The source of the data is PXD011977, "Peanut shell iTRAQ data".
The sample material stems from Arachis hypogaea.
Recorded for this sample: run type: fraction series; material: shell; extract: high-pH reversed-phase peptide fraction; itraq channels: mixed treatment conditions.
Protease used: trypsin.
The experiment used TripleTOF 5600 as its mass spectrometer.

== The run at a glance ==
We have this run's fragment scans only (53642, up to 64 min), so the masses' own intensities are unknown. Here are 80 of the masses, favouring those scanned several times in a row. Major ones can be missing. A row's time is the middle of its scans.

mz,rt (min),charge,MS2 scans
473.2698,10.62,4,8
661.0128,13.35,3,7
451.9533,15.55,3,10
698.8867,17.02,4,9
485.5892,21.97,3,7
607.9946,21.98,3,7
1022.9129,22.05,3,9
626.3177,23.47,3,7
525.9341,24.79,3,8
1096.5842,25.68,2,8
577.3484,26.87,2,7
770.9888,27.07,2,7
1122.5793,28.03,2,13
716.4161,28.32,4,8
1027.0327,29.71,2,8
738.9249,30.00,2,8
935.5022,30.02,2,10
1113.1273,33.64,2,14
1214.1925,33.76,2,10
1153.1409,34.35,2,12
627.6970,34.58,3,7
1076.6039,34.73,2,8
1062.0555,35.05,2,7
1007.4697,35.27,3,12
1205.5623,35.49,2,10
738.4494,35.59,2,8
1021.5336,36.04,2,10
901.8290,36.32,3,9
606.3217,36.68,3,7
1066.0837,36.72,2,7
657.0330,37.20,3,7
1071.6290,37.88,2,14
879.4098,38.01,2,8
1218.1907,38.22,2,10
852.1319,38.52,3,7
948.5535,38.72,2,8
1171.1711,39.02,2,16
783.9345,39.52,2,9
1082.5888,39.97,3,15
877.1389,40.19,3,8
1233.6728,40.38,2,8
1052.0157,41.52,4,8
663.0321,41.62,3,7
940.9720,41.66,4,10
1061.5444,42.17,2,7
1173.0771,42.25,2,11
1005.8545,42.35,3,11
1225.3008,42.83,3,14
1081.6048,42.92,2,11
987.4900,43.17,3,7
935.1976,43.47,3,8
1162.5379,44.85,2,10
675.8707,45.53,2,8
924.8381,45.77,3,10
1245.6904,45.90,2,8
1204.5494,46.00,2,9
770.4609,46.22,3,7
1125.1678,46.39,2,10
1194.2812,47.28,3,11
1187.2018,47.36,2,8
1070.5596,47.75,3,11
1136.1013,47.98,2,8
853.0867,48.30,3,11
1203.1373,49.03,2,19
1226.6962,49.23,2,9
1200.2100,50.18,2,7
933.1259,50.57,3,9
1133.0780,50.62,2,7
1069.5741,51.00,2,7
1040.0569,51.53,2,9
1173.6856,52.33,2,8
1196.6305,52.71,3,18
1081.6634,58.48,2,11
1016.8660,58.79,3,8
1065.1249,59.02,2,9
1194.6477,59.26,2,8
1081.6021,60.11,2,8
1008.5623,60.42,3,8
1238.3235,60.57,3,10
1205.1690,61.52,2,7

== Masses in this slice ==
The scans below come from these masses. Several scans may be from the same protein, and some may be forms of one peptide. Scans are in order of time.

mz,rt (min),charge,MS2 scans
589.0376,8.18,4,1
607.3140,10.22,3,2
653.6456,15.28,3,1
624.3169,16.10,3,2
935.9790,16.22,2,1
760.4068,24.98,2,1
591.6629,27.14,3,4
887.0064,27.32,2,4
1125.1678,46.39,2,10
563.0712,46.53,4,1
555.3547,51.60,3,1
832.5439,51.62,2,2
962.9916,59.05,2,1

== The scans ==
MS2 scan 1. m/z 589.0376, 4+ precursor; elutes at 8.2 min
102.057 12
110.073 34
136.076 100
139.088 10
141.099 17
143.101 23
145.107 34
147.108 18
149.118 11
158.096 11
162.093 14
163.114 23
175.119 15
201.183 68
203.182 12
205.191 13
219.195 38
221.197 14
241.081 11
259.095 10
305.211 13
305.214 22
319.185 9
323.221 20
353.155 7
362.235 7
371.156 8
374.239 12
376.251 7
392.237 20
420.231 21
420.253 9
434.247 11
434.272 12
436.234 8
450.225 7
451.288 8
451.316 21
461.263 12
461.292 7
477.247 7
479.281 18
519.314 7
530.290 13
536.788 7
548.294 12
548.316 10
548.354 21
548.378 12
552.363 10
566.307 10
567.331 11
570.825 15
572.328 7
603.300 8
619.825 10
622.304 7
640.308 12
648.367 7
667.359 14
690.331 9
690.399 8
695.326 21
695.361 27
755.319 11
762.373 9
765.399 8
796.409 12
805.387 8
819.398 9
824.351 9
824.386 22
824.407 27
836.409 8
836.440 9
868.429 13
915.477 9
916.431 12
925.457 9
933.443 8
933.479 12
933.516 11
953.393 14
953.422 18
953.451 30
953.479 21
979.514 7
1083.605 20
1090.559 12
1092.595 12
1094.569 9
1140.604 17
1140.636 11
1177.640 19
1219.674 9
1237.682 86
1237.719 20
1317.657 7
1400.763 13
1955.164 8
Identified fragments:
102.057 imm E
136.076 imm Y
305.214 tag ion
371.156 internal PGSE
434.272 y4^2
451.288 a2
451.316 y1
461.263 b2-H2O
479.281 b2
548.294 b3-H2O
548.378 y2
566.307 b3
570.825 y7^2
667.359 a4
695.361 b4
765.399 y10^2
824.386 b5
953.451 b6
1083.605 y6
1140.636 y7
1219.674 y8-H2O
1237.682 y8
1400.763 y9
Sequence: [+304.2054]-SSSEEEYPGSEYRPK[+304.2054]
Estimated confidence: 0.99
Protein: Phosphatidylinositol-specific phospholipase C X domain-containing protein (Ahy_B08g092659, A0A444Y4K1)

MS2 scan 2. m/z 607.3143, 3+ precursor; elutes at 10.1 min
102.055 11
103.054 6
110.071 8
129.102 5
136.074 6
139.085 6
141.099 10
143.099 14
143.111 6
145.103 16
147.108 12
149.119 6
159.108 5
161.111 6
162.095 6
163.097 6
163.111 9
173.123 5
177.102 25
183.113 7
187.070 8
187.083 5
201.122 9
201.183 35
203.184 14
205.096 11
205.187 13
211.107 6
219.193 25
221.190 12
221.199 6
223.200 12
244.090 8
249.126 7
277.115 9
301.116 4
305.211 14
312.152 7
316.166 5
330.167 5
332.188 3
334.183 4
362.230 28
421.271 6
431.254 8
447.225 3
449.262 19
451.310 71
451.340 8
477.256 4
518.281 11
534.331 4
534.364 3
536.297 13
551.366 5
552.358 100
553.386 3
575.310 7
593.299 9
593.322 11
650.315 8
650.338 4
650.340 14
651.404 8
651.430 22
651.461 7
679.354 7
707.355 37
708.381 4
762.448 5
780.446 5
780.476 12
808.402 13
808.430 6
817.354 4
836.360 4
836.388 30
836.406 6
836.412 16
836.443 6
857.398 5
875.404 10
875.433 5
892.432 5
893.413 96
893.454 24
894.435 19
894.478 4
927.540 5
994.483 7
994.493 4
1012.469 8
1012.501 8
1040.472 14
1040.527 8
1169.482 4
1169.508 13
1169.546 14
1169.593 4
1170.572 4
Identified fragments:
102.055 imm E
177.102 internal GF-CO
183.113 internal VT-H2O
187.070 internal GE
201.122 internal VT
205.096 internal GF
244.090 internal GGE
277.115 internal FE
305.211 tag ion
362.230 b1
421.271 a2
431.254 b2-H2O
449.262 b2
451.310 y1
518.281 b3-H2O
534.364 y2-H2O
536.297 b3
552.358 y2
575.310 b4-H2O
593.322 b4
650.340 b5
651.430 y3
707.355 b6
762.448 y4-H2O
780.476 y4
808.402 a7
836.406 b7
875.404 b8-H2O
893.413 b8
927.540 y5
1040.472 b9
1169.546 b10
Sequence: [+304.2054]-GSSGGGEGFEVTK[+304.2054]
Estimated confidence: 0.99
Protein: Developmentally-regulated G-protein (Ahy_B09g095789, A0A444XHH6)

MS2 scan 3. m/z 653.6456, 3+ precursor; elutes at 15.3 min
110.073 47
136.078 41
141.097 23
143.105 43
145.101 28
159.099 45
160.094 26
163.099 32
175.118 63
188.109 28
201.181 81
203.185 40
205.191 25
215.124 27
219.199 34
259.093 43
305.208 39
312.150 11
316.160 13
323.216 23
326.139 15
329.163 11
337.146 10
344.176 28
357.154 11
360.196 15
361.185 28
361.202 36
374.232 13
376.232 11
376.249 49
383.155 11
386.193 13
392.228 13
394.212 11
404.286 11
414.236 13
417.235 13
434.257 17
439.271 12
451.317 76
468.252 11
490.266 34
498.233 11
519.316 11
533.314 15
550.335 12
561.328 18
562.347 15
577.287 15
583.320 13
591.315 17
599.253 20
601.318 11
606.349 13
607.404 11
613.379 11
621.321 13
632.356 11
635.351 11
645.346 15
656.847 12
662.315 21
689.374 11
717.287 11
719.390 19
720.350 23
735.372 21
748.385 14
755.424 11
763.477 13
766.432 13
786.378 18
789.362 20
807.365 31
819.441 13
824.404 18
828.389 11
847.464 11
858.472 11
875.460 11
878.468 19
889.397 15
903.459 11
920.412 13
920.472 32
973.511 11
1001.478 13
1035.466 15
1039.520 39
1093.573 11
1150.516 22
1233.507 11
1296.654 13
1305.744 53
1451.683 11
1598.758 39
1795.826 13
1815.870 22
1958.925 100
Identified fragments:
136.078 imm Y
175.118 y1
344.176 y2-NH3
361.202 y2
376.249 b1
635.351 b3-H2O
662.315 b9-NH3^2
735.372 b10^2
789.362 y6-H2O
807.365 y6
1035.466 y8
1039.520 b6
1150.516 y9
1451.683 b10-H2O
1598.758 b11
Sequence: [+304.2054]-ANYRDDLSTEEWR
Estimated confidence: 0.99
Protein: Eukaryotic translation initiation factor 5B (Ahy_A09g041678, A0A445BDH9)

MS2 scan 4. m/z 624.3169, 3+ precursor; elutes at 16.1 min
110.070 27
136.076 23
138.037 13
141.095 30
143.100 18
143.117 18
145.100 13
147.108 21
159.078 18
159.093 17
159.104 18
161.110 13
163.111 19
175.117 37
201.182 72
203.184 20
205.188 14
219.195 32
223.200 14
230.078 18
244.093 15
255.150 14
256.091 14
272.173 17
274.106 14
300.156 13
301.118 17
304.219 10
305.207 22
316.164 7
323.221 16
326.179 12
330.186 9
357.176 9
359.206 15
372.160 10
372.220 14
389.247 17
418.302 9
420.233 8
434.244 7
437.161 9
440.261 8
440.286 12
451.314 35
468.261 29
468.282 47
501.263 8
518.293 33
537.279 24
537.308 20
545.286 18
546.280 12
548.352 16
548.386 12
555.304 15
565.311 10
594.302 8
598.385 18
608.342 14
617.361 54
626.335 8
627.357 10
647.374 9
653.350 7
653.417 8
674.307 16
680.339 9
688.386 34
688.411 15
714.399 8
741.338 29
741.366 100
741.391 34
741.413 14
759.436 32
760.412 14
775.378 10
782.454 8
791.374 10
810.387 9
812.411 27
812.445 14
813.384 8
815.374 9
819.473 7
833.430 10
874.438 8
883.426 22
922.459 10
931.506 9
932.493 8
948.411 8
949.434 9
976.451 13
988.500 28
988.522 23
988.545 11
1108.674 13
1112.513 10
Identified fragments:
136.076 imm Y
175.117 y1
230.078 internal GGD
244.093 internal GDA
300.156 internal AVE
357.176 internal DAAV
372.220 y3-NH3
389.247 y3
440.286 a1
468.282 b1
501.263 y4-NH3
518.293 y4
537.308 b2-H2O
555.304 b2
608.342 b3-H2O
617.361 y5
626.335 b3
688.411 y6
741.366 b4
741.413 y7-H2O
759.436 y7
812.411 b5
922.459 b7-H2O
988.500 y10
1112.513 b9
Sequence: [+304.2054]-YSADAAGGDAAVELTR
Estimated confidence: 0.99
Protein: Serine/threonine-protein phosphatase (Ahy_B08g093826, A0A444Y729)

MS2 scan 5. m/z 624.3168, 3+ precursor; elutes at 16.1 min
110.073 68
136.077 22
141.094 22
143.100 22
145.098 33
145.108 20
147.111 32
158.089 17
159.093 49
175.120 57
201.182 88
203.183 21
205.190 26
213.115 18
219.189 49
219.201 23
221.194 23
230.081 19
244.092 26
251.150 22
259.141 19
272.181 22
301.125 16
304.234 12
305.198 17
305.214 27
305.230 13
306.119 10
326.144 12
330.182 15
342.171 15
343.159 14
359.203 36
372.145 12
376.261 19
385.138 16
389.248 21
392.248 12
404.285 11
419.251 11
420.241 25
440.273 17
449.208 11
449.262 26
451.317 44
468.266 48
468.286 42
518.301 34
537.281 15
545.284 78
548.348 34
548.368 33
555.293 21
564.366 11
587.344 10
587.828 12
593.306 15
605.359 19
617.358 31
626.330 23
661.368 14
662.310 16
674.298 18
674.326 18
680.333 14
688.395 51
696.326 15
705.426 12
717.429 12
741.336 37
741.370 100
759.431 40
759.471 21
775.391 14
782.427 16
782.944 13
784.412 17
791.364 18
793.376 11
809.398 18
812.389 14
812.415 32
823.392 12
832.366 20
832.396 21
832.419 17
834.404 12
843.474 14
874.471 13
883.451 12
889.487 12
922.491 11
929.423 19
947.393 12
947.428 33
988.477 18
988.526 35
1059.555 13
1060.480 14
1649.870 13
Same precursor as scan 4 and at about the same time. The peaks in common include that scan's b4, b5, y1, y3, y4, y5, y6 and y7.
Identified fragments:
136.077 imm Y
175.120 y1
259.141 y2-NH3
305.214 tag ion
389.248 y3
440.273 a1
468.286 b1
518.301 y4
617.358 y5
688.395 y6
741.370 b4
759.431 y7
812.415 b5
874.471 y8
883.451 b6
988.526 y10
1059.555 y11
Sequence: [+304.2054]-YSADAAGGDAAVELTR
Estimated confidence: 0.99
Protein: Serine/threonine-protein phosphatase (Ahy_B08g093826, A0A444Y729)

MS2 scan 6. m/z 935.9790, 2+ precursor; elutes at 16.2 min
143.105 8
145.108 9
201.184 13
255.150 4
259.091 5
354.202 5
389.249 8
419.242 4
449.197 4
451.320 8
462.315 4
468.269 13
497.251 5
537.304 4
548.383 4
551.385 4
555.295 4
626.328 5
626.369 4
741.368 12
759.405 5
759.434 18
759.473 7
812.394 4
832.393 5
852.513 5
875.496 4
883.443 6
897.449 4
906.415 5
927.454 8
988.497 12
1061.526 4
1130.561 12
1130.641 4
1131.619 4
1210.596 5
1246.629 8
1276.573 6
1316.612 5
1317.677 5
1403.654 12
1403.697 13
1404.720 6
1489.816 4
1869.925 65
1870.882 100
The same neutral mass as scan 4, at another charge and at about the same time. The peaks in common include scan 4's b4, b5, y3, y7 and y10.
Identified fragments:
389.249 y3
468.269 b1
537.304 b2-H2O
741.368 b4
759.434 y7
812.394 b5
883.443 b6
927.454 precursor-NH3^2
988.497 y10
1130.561 y12
1403.697 y15
Sequence: [+304.2054]-YSADAAGGDAAVELTR
Estimated confidence: 0.90
Protein: Serine/threonine-protein phosphatase (Ahy_B08g093826, A0A444Y729)

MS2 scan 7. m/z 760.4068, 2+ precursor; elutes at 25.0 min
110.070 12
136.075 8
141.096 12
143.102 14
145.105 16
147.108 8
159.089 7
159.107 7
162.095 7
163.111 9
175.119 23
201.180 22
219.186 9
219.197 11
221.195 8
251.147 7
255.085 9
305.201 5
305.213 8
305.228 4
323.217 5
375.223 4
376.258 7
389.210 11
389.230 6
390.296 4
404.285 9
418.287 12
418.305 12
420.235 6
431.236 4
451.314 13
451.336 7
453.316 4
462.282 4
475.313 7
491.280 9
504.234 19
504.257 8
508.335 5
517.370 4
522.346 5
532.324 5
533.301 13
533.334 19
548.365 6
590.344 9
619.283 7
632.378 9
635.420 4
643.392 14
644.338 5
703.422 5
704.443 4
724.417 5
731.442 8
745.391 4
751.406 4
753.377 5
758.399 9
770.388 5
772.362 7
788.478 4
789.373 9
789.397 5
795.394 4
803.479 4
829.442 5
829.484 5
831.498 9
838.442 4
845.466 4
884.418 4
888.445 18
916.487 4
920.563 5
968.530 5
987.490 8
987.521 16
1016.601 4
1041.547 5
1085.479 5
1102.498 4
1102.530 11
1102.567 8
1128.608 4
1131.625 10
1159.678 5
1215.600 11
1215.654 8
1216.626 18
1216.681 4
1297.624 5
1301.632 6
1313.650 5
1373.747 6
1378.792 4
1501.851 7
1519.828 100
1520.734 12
Identified fragments:
175.119 y1
305.213 tag ion
389.210 y3
390.296 a1
418.305 b1
504.234 y4
751.406 precursor-H2O^2
772.362 y7-NH3
788.478 b5
789.373 y7
888.445 y8
987.521 y9
1016.601 b7
1102.530 y10
1131.625 b8
1519.828 precursor
Sequence: [+304.2054]-IDVVGIDDVDR
Estimated confidence: 0.99
Protein: Developmentally-regulated G-protein (Ahy_B09g095789, A0A444XHH6)

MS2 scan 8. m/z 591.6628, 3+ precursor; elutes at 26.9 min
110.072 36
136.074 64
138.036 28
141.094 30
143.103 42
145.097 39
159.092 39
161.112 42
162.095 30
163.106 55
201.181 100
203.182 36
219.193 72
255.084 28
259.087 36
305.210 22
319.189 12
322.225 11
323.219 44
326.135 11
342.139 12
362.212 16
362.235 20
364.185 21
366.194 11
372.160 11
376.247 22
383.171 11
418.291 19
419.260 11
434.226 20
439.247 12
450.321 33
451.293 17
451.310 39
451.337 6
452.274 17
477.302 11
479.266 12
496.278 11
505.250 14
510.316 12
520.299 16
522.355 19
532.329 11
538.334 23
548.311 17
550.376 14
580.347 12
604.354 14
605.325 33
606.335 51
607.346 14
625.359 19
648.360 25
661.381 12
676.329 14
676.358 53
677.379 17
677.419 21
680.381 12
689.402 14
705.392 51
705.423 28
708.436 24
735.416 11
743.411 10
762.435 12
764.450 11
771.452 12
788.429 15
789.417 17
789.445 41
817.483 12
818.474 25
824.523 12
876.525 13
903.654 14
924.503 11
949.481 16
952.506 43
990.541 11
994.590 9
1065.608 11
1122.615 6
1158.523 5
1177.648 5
Identified fragments:
136.074 imm Y
159.092 imm W
362.235 b1
419.260 b2
520.299 a3
522.355 y2
605.325 b4
648.360 a5
676.358 b5
708.436 y3
789.445 b6
952.506 b7
1065.608 b8
Sequence: [+304.2054]-GGEGAIYLWAK[+304.2054]
Estimated confidence: 0.99
Protein: Aminotransferase class I/classII large domain-containing protein (Ahy_B09g094760, A0A444XCE4)

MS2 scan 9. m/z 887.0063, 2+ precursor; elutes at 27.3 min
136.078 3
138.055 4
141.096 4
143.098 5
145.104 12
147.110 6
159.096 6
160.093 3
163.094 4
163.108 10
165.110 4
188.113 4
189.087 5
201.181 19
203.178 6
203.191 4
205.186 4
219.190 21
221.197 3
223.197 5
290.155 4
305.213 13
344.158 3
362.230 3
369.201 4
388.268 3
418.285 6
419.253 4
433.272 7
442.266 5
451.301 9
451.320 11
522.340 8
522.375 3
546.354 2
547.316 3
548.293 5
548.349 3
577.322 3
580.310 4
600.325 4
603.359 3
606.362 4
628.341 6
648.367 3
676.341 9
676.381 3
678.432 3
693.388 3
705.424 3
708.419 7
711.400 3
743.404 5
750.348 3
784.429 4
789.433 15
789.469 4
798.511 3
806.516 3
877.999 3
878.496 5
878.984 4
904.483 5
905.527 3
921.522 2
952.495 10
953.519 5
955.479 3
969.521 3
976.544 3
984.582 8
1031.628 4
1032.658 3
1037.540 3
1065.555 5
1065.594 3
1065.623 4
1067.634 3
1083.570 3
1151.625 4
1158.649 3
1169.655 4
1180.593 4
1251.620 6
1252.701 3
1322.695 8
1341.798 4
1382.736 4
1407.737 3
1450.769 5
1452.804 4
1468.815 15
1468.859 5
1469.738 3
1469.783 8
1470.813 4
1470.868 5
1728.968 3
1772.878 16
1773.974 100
Same neutral mass as scan 8, in a different charge state and at about the same time. Shared peaks include scan 8's b1, b2, b6, b7, b8 and y3.
Identified fragments:
136.078 imm Y
362.230 b1
419.253 b2
451.320 y1
548.293 b3
676.341 b5
708.419 y3
789.433 b6
877.999 precursor-H2O^2
878.496 precursor-NH3^2
952.495 b7
984.582 y5
1065.594 b8
1322.695 b10
Sequence: [+304.2054]-GGEGAIYLWAK[+304.2054]
Estimated confidence: 0.90
Protein: Aminotransferase class I/classII large domain-containing protein (Ahy_B09g094760, A0A444XCE4)

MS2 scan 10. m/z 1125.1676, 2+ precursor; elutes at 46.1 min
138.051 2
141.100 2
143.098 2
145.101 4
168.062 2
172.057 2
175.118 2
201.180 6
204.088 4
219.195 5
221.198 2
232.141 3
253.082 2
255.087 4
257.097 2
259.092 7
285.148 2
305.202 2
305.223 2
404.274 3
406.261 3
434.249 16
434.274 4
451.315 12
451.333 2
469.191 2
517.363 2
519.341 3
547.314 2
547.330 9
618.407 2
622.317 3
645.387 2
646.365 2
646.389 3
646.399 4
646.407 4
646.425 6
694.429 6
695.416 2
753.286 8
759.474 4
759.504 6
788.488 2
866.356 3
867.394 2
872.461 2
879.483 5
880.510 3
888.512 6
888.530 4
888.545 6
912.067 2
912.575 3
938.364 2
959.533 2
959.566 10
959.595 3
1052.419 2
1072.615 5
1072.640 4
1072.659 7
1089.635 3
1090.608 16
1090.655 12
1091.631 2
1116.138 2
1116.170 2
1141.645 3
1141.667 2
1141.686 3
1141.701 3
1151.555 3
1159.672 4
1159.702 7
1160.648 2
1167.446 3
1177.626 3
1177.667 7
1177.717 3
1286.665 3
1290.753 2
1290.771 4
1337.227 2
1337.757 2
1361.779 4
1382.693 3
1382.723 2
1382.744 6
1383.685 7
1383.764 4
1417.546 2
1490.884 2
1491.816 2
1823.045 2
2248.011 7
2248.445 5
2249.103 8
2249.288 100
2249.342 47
Identified fragments:
406.261 a1
434.249 b1
451.315 y1
519.341 a2
547.330 b2
618.407 a3
646.407 b3
694.429 y4
759.504 b4
880.510 y6
888.530 b5
959.566 b6
1072.640 y8-H2O
1072.659 b7
1090.655 y8
1116.170 precursor-H2O^2
1141.686 b8-H2O
1159.672 y9-H2O
1159.702 b8
1160.648 y9-NH3
1177.667 y9
1290.753 y10
1361.779 y11
Sequence: [+304.2054]-EIVLEALSPLGEGSVK[+304.2054]
Estimated confidence: 0.99
Protein: Aminotransferase class I/classII large domain-containing protein (Ahy_B09g094760, A0A444XCE4)

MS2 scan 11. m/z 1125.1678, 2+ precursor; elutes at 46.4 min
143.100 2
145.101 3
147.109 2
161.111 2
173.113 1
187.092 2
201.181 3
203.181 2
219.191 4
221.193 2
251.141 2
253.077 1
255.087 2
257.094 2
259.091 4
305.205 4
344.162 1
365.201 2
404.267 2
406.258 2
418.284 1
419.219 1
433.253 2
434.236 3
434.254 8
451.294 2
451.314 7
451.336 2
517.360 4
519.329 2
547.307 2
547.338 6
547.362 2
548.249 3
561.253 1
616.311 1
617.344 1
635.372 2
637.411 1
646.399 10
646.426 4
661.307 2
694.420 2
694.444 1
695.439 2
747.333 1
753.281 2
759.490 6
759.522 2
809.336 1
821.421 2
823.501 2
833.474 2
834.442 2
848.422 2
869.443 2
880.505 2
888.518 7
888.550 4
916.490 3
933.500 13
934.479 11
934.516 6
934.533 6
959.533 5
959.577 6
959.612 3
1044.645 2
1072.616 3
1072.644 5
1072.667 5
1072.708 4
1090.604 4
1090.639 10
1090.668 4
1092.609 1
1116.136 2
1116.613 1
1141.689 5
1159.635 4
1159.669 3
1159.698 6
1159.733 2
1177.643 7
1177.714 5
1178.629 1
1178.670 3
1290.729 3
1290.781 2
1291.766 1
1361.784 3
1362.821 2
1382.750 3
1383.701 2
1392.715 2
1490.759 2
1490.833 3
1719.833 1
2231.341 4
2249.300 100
The same precursor as scan 10 and at about the same time. Shared peaks include scan 10's b7, b8, y1, y4, y6, y8, y10 and y11.
Identified fragments:
406.258 a1
434.254 b1
451.314 y1
547.338 b2
637.411 y3
646.399 b3
694.444 y4
759.490 b4
880.505 y6
888.550 b5
959.577 b6
1072.644 y8-H2O
1072.667 b7
1090.639 y8
1141.689 b8-H2O
1159.669 y9-H2O
1159.698 b8
1290.781 y10
1361.784 y11
1490.833 y12
Sequence: [+304.2054]-EIVLEALSPLGEGSVK[+304.2054]
Estimated confidence: 0.99
Protein: Aminotransferase class I/classII large domain-containing protein (Ahy_B09g094760, A0A444XCE4)

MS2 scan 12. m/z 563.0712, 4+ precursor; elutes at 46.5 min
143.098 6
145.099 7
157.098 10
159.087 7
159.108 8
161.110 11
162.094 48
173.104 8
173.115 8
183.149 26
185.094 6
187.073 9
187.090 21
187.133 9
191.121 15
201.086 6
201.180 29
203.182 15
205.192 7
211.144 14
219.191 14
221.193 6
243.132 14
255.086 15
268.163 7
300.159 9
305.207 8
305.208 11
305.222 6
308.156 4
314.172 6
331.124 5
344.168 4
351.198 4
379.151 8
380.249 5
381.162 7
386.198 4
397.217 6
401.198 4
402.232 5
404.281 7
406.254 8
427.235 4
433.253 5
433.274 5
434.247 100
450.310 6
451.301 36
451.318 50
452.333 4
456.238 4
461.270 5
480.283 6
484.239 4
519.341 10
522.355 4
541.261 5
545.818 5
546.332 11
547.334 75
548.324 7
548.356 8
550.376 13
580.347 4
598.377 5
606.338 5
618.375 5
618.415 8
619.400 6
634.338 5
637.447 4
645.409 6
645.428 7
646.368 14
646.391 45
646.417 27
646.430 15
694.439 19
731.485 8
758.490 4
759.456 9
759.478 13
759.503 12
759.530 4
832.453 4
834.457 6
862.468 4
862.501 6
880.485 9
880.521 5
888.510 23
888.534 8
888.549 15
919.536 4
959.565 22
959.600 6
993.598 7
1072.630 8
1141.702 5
The same neutral mass as scan 10, at another charge and at about the same time. Shared peaks include scan 10's b2, b3, b4, b5, b6, y1, y4 and y6.
Identified fragments:
268.163 internal PLG
314.172 internal LEA
331.124 internal GEGS
406.254 a1
434.247 b1
451.318 y1
519.341 a2
541.261 internal PLGEGS
545.818 y8^2
547.334 b2
550.376 y2
618.415 a3
619.400 y3-H2O
646.417 b3
694.439 y4
759.503 b4
862.501 y6-H2O
880.521 y6
888.534 b5
959.565 b6
993.598 y7
1072.630 y8-H2O
Sequence: [+304.2054]-EIVLEALSPLGEGSVK[+304.2054]
Estimated confidence: 0.99
Protein: Aminotransferase class I/classII large domain-containing protein (Ahy_B09g094760, A0A444XCE4)

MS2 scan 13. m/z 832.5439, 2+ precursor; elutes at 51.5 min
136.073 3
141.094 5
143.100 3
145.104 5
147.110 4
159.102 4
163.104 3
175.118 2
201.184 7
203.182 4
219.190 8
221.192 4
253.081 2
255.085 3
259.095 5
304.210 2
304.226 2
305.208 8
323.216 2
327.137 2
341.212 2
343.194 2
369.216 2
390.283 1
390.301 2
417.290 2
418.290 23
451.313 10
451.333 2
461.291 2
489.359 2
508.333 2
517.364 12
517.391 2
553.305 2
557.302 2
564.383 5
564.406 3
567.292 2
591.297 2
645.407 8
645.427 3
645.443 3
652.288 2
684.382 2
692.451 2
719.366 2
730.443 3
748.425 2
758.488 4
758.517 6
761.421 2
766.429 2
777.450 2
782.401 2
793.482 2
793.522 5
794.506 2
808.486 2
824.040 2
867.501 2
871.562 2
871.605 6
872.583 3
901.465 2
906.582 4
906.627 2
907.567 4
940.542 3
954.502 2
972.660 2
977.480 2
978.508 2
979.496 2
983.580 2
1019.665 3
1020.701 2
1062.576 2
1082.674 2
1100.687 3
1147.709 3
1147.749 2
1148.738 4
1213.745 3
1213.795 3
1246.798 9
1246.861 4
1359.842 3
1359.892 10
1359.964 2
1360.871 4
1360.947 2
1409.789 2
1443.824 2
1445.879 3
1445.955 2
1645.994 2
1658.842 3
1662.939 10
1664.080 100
Identified fragments:
343.194 internal ITQ
390.301 a1
418.290 b1
451.313 y1
517.364 b2
564.406 y2
645.427 b3
692.451 y3
758.517 b4
793.522 y4
824.040 precursor-NH3^2
871.605 b5
906.582 y5
1019.665 y6
1082.674 b7-H2O
1100.687 b7
1147.749 y7
1213.795 b8
1246.798 y8
1664.080 precursor
Sequence: [+304.2054]-LVQIITQLK[+304.2054]
Estimated confidence: 0.99
Protein: Eukaryotic translation initiation factor 5B (Ahy_A09g041678, A0A445BDH9)

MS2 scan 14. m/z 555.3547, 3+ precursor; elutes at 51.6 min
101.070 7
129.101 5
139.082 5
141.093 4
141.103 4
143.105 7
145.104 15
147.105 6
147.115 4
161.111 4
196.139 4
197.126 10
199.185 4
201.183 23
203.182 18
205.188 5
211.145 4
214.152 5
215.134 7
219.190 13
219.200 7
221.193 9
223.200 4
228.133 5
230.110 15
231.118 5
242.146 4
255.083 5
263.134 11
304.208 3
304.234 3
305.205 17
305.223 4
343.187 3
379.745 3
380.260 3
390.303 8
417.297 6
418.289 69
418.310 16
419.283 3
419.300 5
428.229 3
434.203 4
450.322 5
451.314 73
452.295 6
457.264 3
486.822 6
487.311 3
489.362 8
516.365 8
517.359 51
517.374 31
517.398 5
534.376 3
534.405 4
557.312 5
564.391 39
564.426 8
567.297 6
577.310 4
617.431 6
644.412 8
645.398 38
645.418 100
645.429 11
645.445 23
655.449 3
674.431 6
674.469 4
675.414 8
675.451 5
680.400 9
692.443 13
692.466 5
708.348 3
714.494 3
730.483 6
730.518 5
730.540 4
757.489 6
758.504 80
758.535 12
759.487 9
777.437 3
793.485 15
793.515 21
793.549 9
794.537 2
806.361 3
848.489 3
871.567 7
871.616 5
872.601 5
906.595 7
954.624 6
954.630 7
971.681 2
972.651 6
The same neutral mass as scan 13, in a different charge state and at about the same time. Shared peaks include that scan's b2, b3, b4, y1, y2, y3, y4 and y5.
Identified fragments:
101.070 imm Q
214.152 internal QI-CO
228.133 internal VQ
230.110 internal TQ
242.146 internal QI
390.303 a1
418.289 b1
451.314 y1
489.362 a2
517.359 b2
564.391 y2
617.431 a3
645.418 b3
692.466 y3
758.504 b4
793.515 y4
906.595 y5
954.630 b6-H2O
972.651 b6
Sequence: [+304.2054]-LVQIITQLK[+304.2054]
Estimated confidence: 0.99
Protein: Eukaryotic translation initiation factor 5B (Ahy_A09g041678, A0A445BDH9)

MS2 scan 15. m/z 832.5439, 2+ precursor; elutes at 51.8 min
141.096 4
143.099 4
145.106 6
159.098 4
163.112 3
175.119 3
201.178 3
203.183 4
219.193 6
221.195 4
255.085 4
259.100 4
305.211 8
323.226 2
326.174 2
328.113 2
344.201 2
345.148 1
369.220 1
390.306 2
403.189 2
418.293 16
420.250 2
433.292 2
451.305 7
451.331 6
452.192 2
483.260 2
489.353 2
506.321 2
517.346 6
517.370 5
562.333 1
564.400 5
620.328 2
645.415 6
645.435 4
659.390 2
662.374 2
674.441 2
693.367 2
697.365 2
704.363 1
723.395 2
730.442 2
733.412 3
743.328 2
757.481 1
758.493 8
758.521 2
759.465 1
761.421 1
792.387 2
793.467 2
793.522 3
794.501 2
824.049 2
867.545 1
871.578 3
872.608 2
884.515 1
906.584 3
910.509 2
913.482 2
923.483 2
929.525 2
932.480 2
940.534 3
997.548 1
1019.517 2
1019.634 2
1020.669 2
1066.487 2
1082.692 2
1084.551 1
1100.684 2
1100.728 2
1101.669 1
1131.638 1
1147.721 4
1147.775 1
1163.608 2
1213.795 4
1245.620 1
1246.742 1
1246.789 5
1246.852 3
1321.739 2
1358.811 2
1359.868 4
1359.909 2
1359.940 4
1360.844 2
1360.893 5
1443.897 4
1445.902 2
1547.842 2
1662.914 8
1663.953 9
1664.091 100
Same precursor as scan 13 and at about the same time. The peaks in common include scan 13's b3, b4, b7, b8, y2, y4, y5 and y8.
Identified fragments:
305.211 tag ion
390.306 a1
418.293 b1
517.370 b2
564.400 y2
645.415 b3
674.441 y3-H2O
758.521 b4
793.522 y4
824.049 precursor-NH3^2
871.578 b5
906.584 y5
1082.692 b7-H2O
1100.684 b7
1147.721 y7
1213.795 b8
1246.789 y8
Sequence: [+304.2054]-LVQIITQLK[+304.2054]
Estimated confidence: 0.99
Protein: Eukaryotic translation initiation factor 5B (Ahy_A09g041678, A0A445BDH9)

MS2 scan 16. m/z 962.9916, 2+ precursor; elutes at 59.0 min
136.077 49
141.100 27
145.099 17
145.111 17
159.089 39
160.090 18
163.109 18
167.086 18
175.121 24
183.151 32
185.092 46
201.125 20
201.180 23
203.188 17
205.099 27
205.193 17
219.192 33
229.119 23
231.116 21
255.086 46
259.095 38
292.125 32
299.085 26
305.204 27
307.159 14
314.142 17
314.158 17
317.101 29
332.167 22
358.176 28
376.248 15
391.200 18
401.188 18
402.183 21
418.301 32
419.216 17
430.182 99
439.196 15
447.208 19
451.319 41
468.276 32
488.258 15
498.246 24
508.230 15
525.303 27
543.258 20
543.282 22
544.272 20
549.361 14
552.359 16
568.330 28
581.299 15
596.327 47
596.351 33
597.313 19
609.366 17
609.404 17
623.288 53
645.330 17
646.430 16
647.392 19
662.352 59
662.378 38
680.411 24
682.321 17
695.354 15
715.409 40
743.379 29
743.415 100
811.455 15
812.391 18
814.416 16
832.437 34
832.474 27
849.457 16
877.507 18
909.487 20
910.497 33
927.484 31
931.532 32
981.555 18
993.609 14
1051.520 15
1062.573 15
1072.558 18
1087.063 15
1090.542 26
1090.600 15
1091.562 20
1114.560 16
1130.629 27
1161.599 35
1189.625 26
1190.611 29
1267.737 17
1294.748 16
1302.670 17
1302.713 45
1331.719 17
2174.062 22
Identified fragments:
136.077 imm Y
159.089 imm W
205.099 y1
292.125 y2
439.196 y3
468.276 b1
525.303 b2
568.330 a3
596.327 b3
623.288 y5
715.409 a4
743.415 b4
909.487 b6-H2O
927.484 b6
1072.558 b7-H2O
1090.542 b7
1189.625 b8
1302.713 b9
Sequence: [+304.2054]-YGAFPSYVLPSFSW
Estimated confidence: 0.99
Protein: Uncharacterized protein (Ahy_B03g063106, A0A444ZWA2)

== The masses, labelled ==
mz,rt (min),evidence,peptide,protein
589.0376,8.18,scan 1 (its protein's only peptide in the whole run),[+304.2054]-SSSEEEYPGSEYRPK[+304.2054],Phosphatidylinositol-specific phospholipase C X domain-containing protein (A0A444Y4K1) (rests on one peptide)
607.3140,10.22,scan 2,[+304.2054]-GSSGGGEGFEVTK[+304.2054],Developmentally-regulated G-protein (A0A444XHH6)
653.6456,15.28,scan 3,[+304.2054]-ANYRDDLSTEEWR,Eukaryotic translation initiation factor 5B (A0A445BDH9)
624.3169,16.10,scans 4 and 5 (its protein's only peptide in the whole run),[+304.2054]-YSADAAGGDAAVELTR,Serine/threonine-protein phosphatase (A0A444Y729) (rests on one peptide)
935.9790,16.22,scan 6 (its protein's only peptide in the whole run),[+304.2054]-YSADAAGGDAAVELTR,Serine/threonine-protein phosphatase (A0A444Y729) (rests on one peptide)
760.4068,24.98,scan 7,[+304.2054]-IDVVGIDDVDR,Developmentally-regulated G-protein (A0A444XHH6)
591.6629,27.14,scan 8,[+304.2054]-GGEGAIYLWAK[+304.2054],Aminotransferase class I/classII large domain-containing protein (A0A444XCE4)
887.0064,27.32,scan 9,[+304.2054]-GGEGAIYLWAK[+304.2054],Aminotransferase class I/classII large domain-containing protein (A0A444XCE4)
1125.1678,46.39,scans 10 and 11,[+304.2054]-EIVLEALSPLGEGSVK[+304.2054],Aminotransferase class I/classII large domain-containing protein (A0A444XCE4)
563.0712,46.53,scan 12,[+304.2054]-EIVLEALSPLGEGSVK[+304.2054],Aminotransferase class I/classII large domain-containing protein (A0A444XCE4)
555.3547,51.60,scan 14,[+304.2054]-LVQIITQLK[+304.2054],Eukaryotic translation initiation factor 5B (A0A445BDH9)
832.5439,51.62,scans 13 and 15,[+304.2054]-LVQIITQLK[+304.2054],Eukaryotic translation initiation factor 5B (A0A445BDH9)
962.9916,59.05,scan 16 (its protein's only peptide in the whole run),[+304.2054]-YGAFPSYVLPSFSW,Uncharacterized protein (A0A444ZWA2) (rests on one peptide)

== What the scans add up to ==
- Scans 2 and 7: 2 peptides of Developmentally-regulated G-protein (Ahy_B09g095789, A0A444XHH6). These scans cover residues 47-59 and 248-258 of its 399 residues.
- Scans 3, 13, 14 and 15: 2 peptides of Eukaryotic translation initiation factor 5B (Ahy_A09g041678, A0A445BDH9). These scans cover residues 972-980 and 1380-1392 of its 1404 residues.
- Scans 8, 9, 10, 11 and 12: 2 peptides of Aminotransferase class I/classII large domain-containing protein (Ahy_B09g094760, A0A444XCE4). These scans cover residues 332-358 of its 430 residues.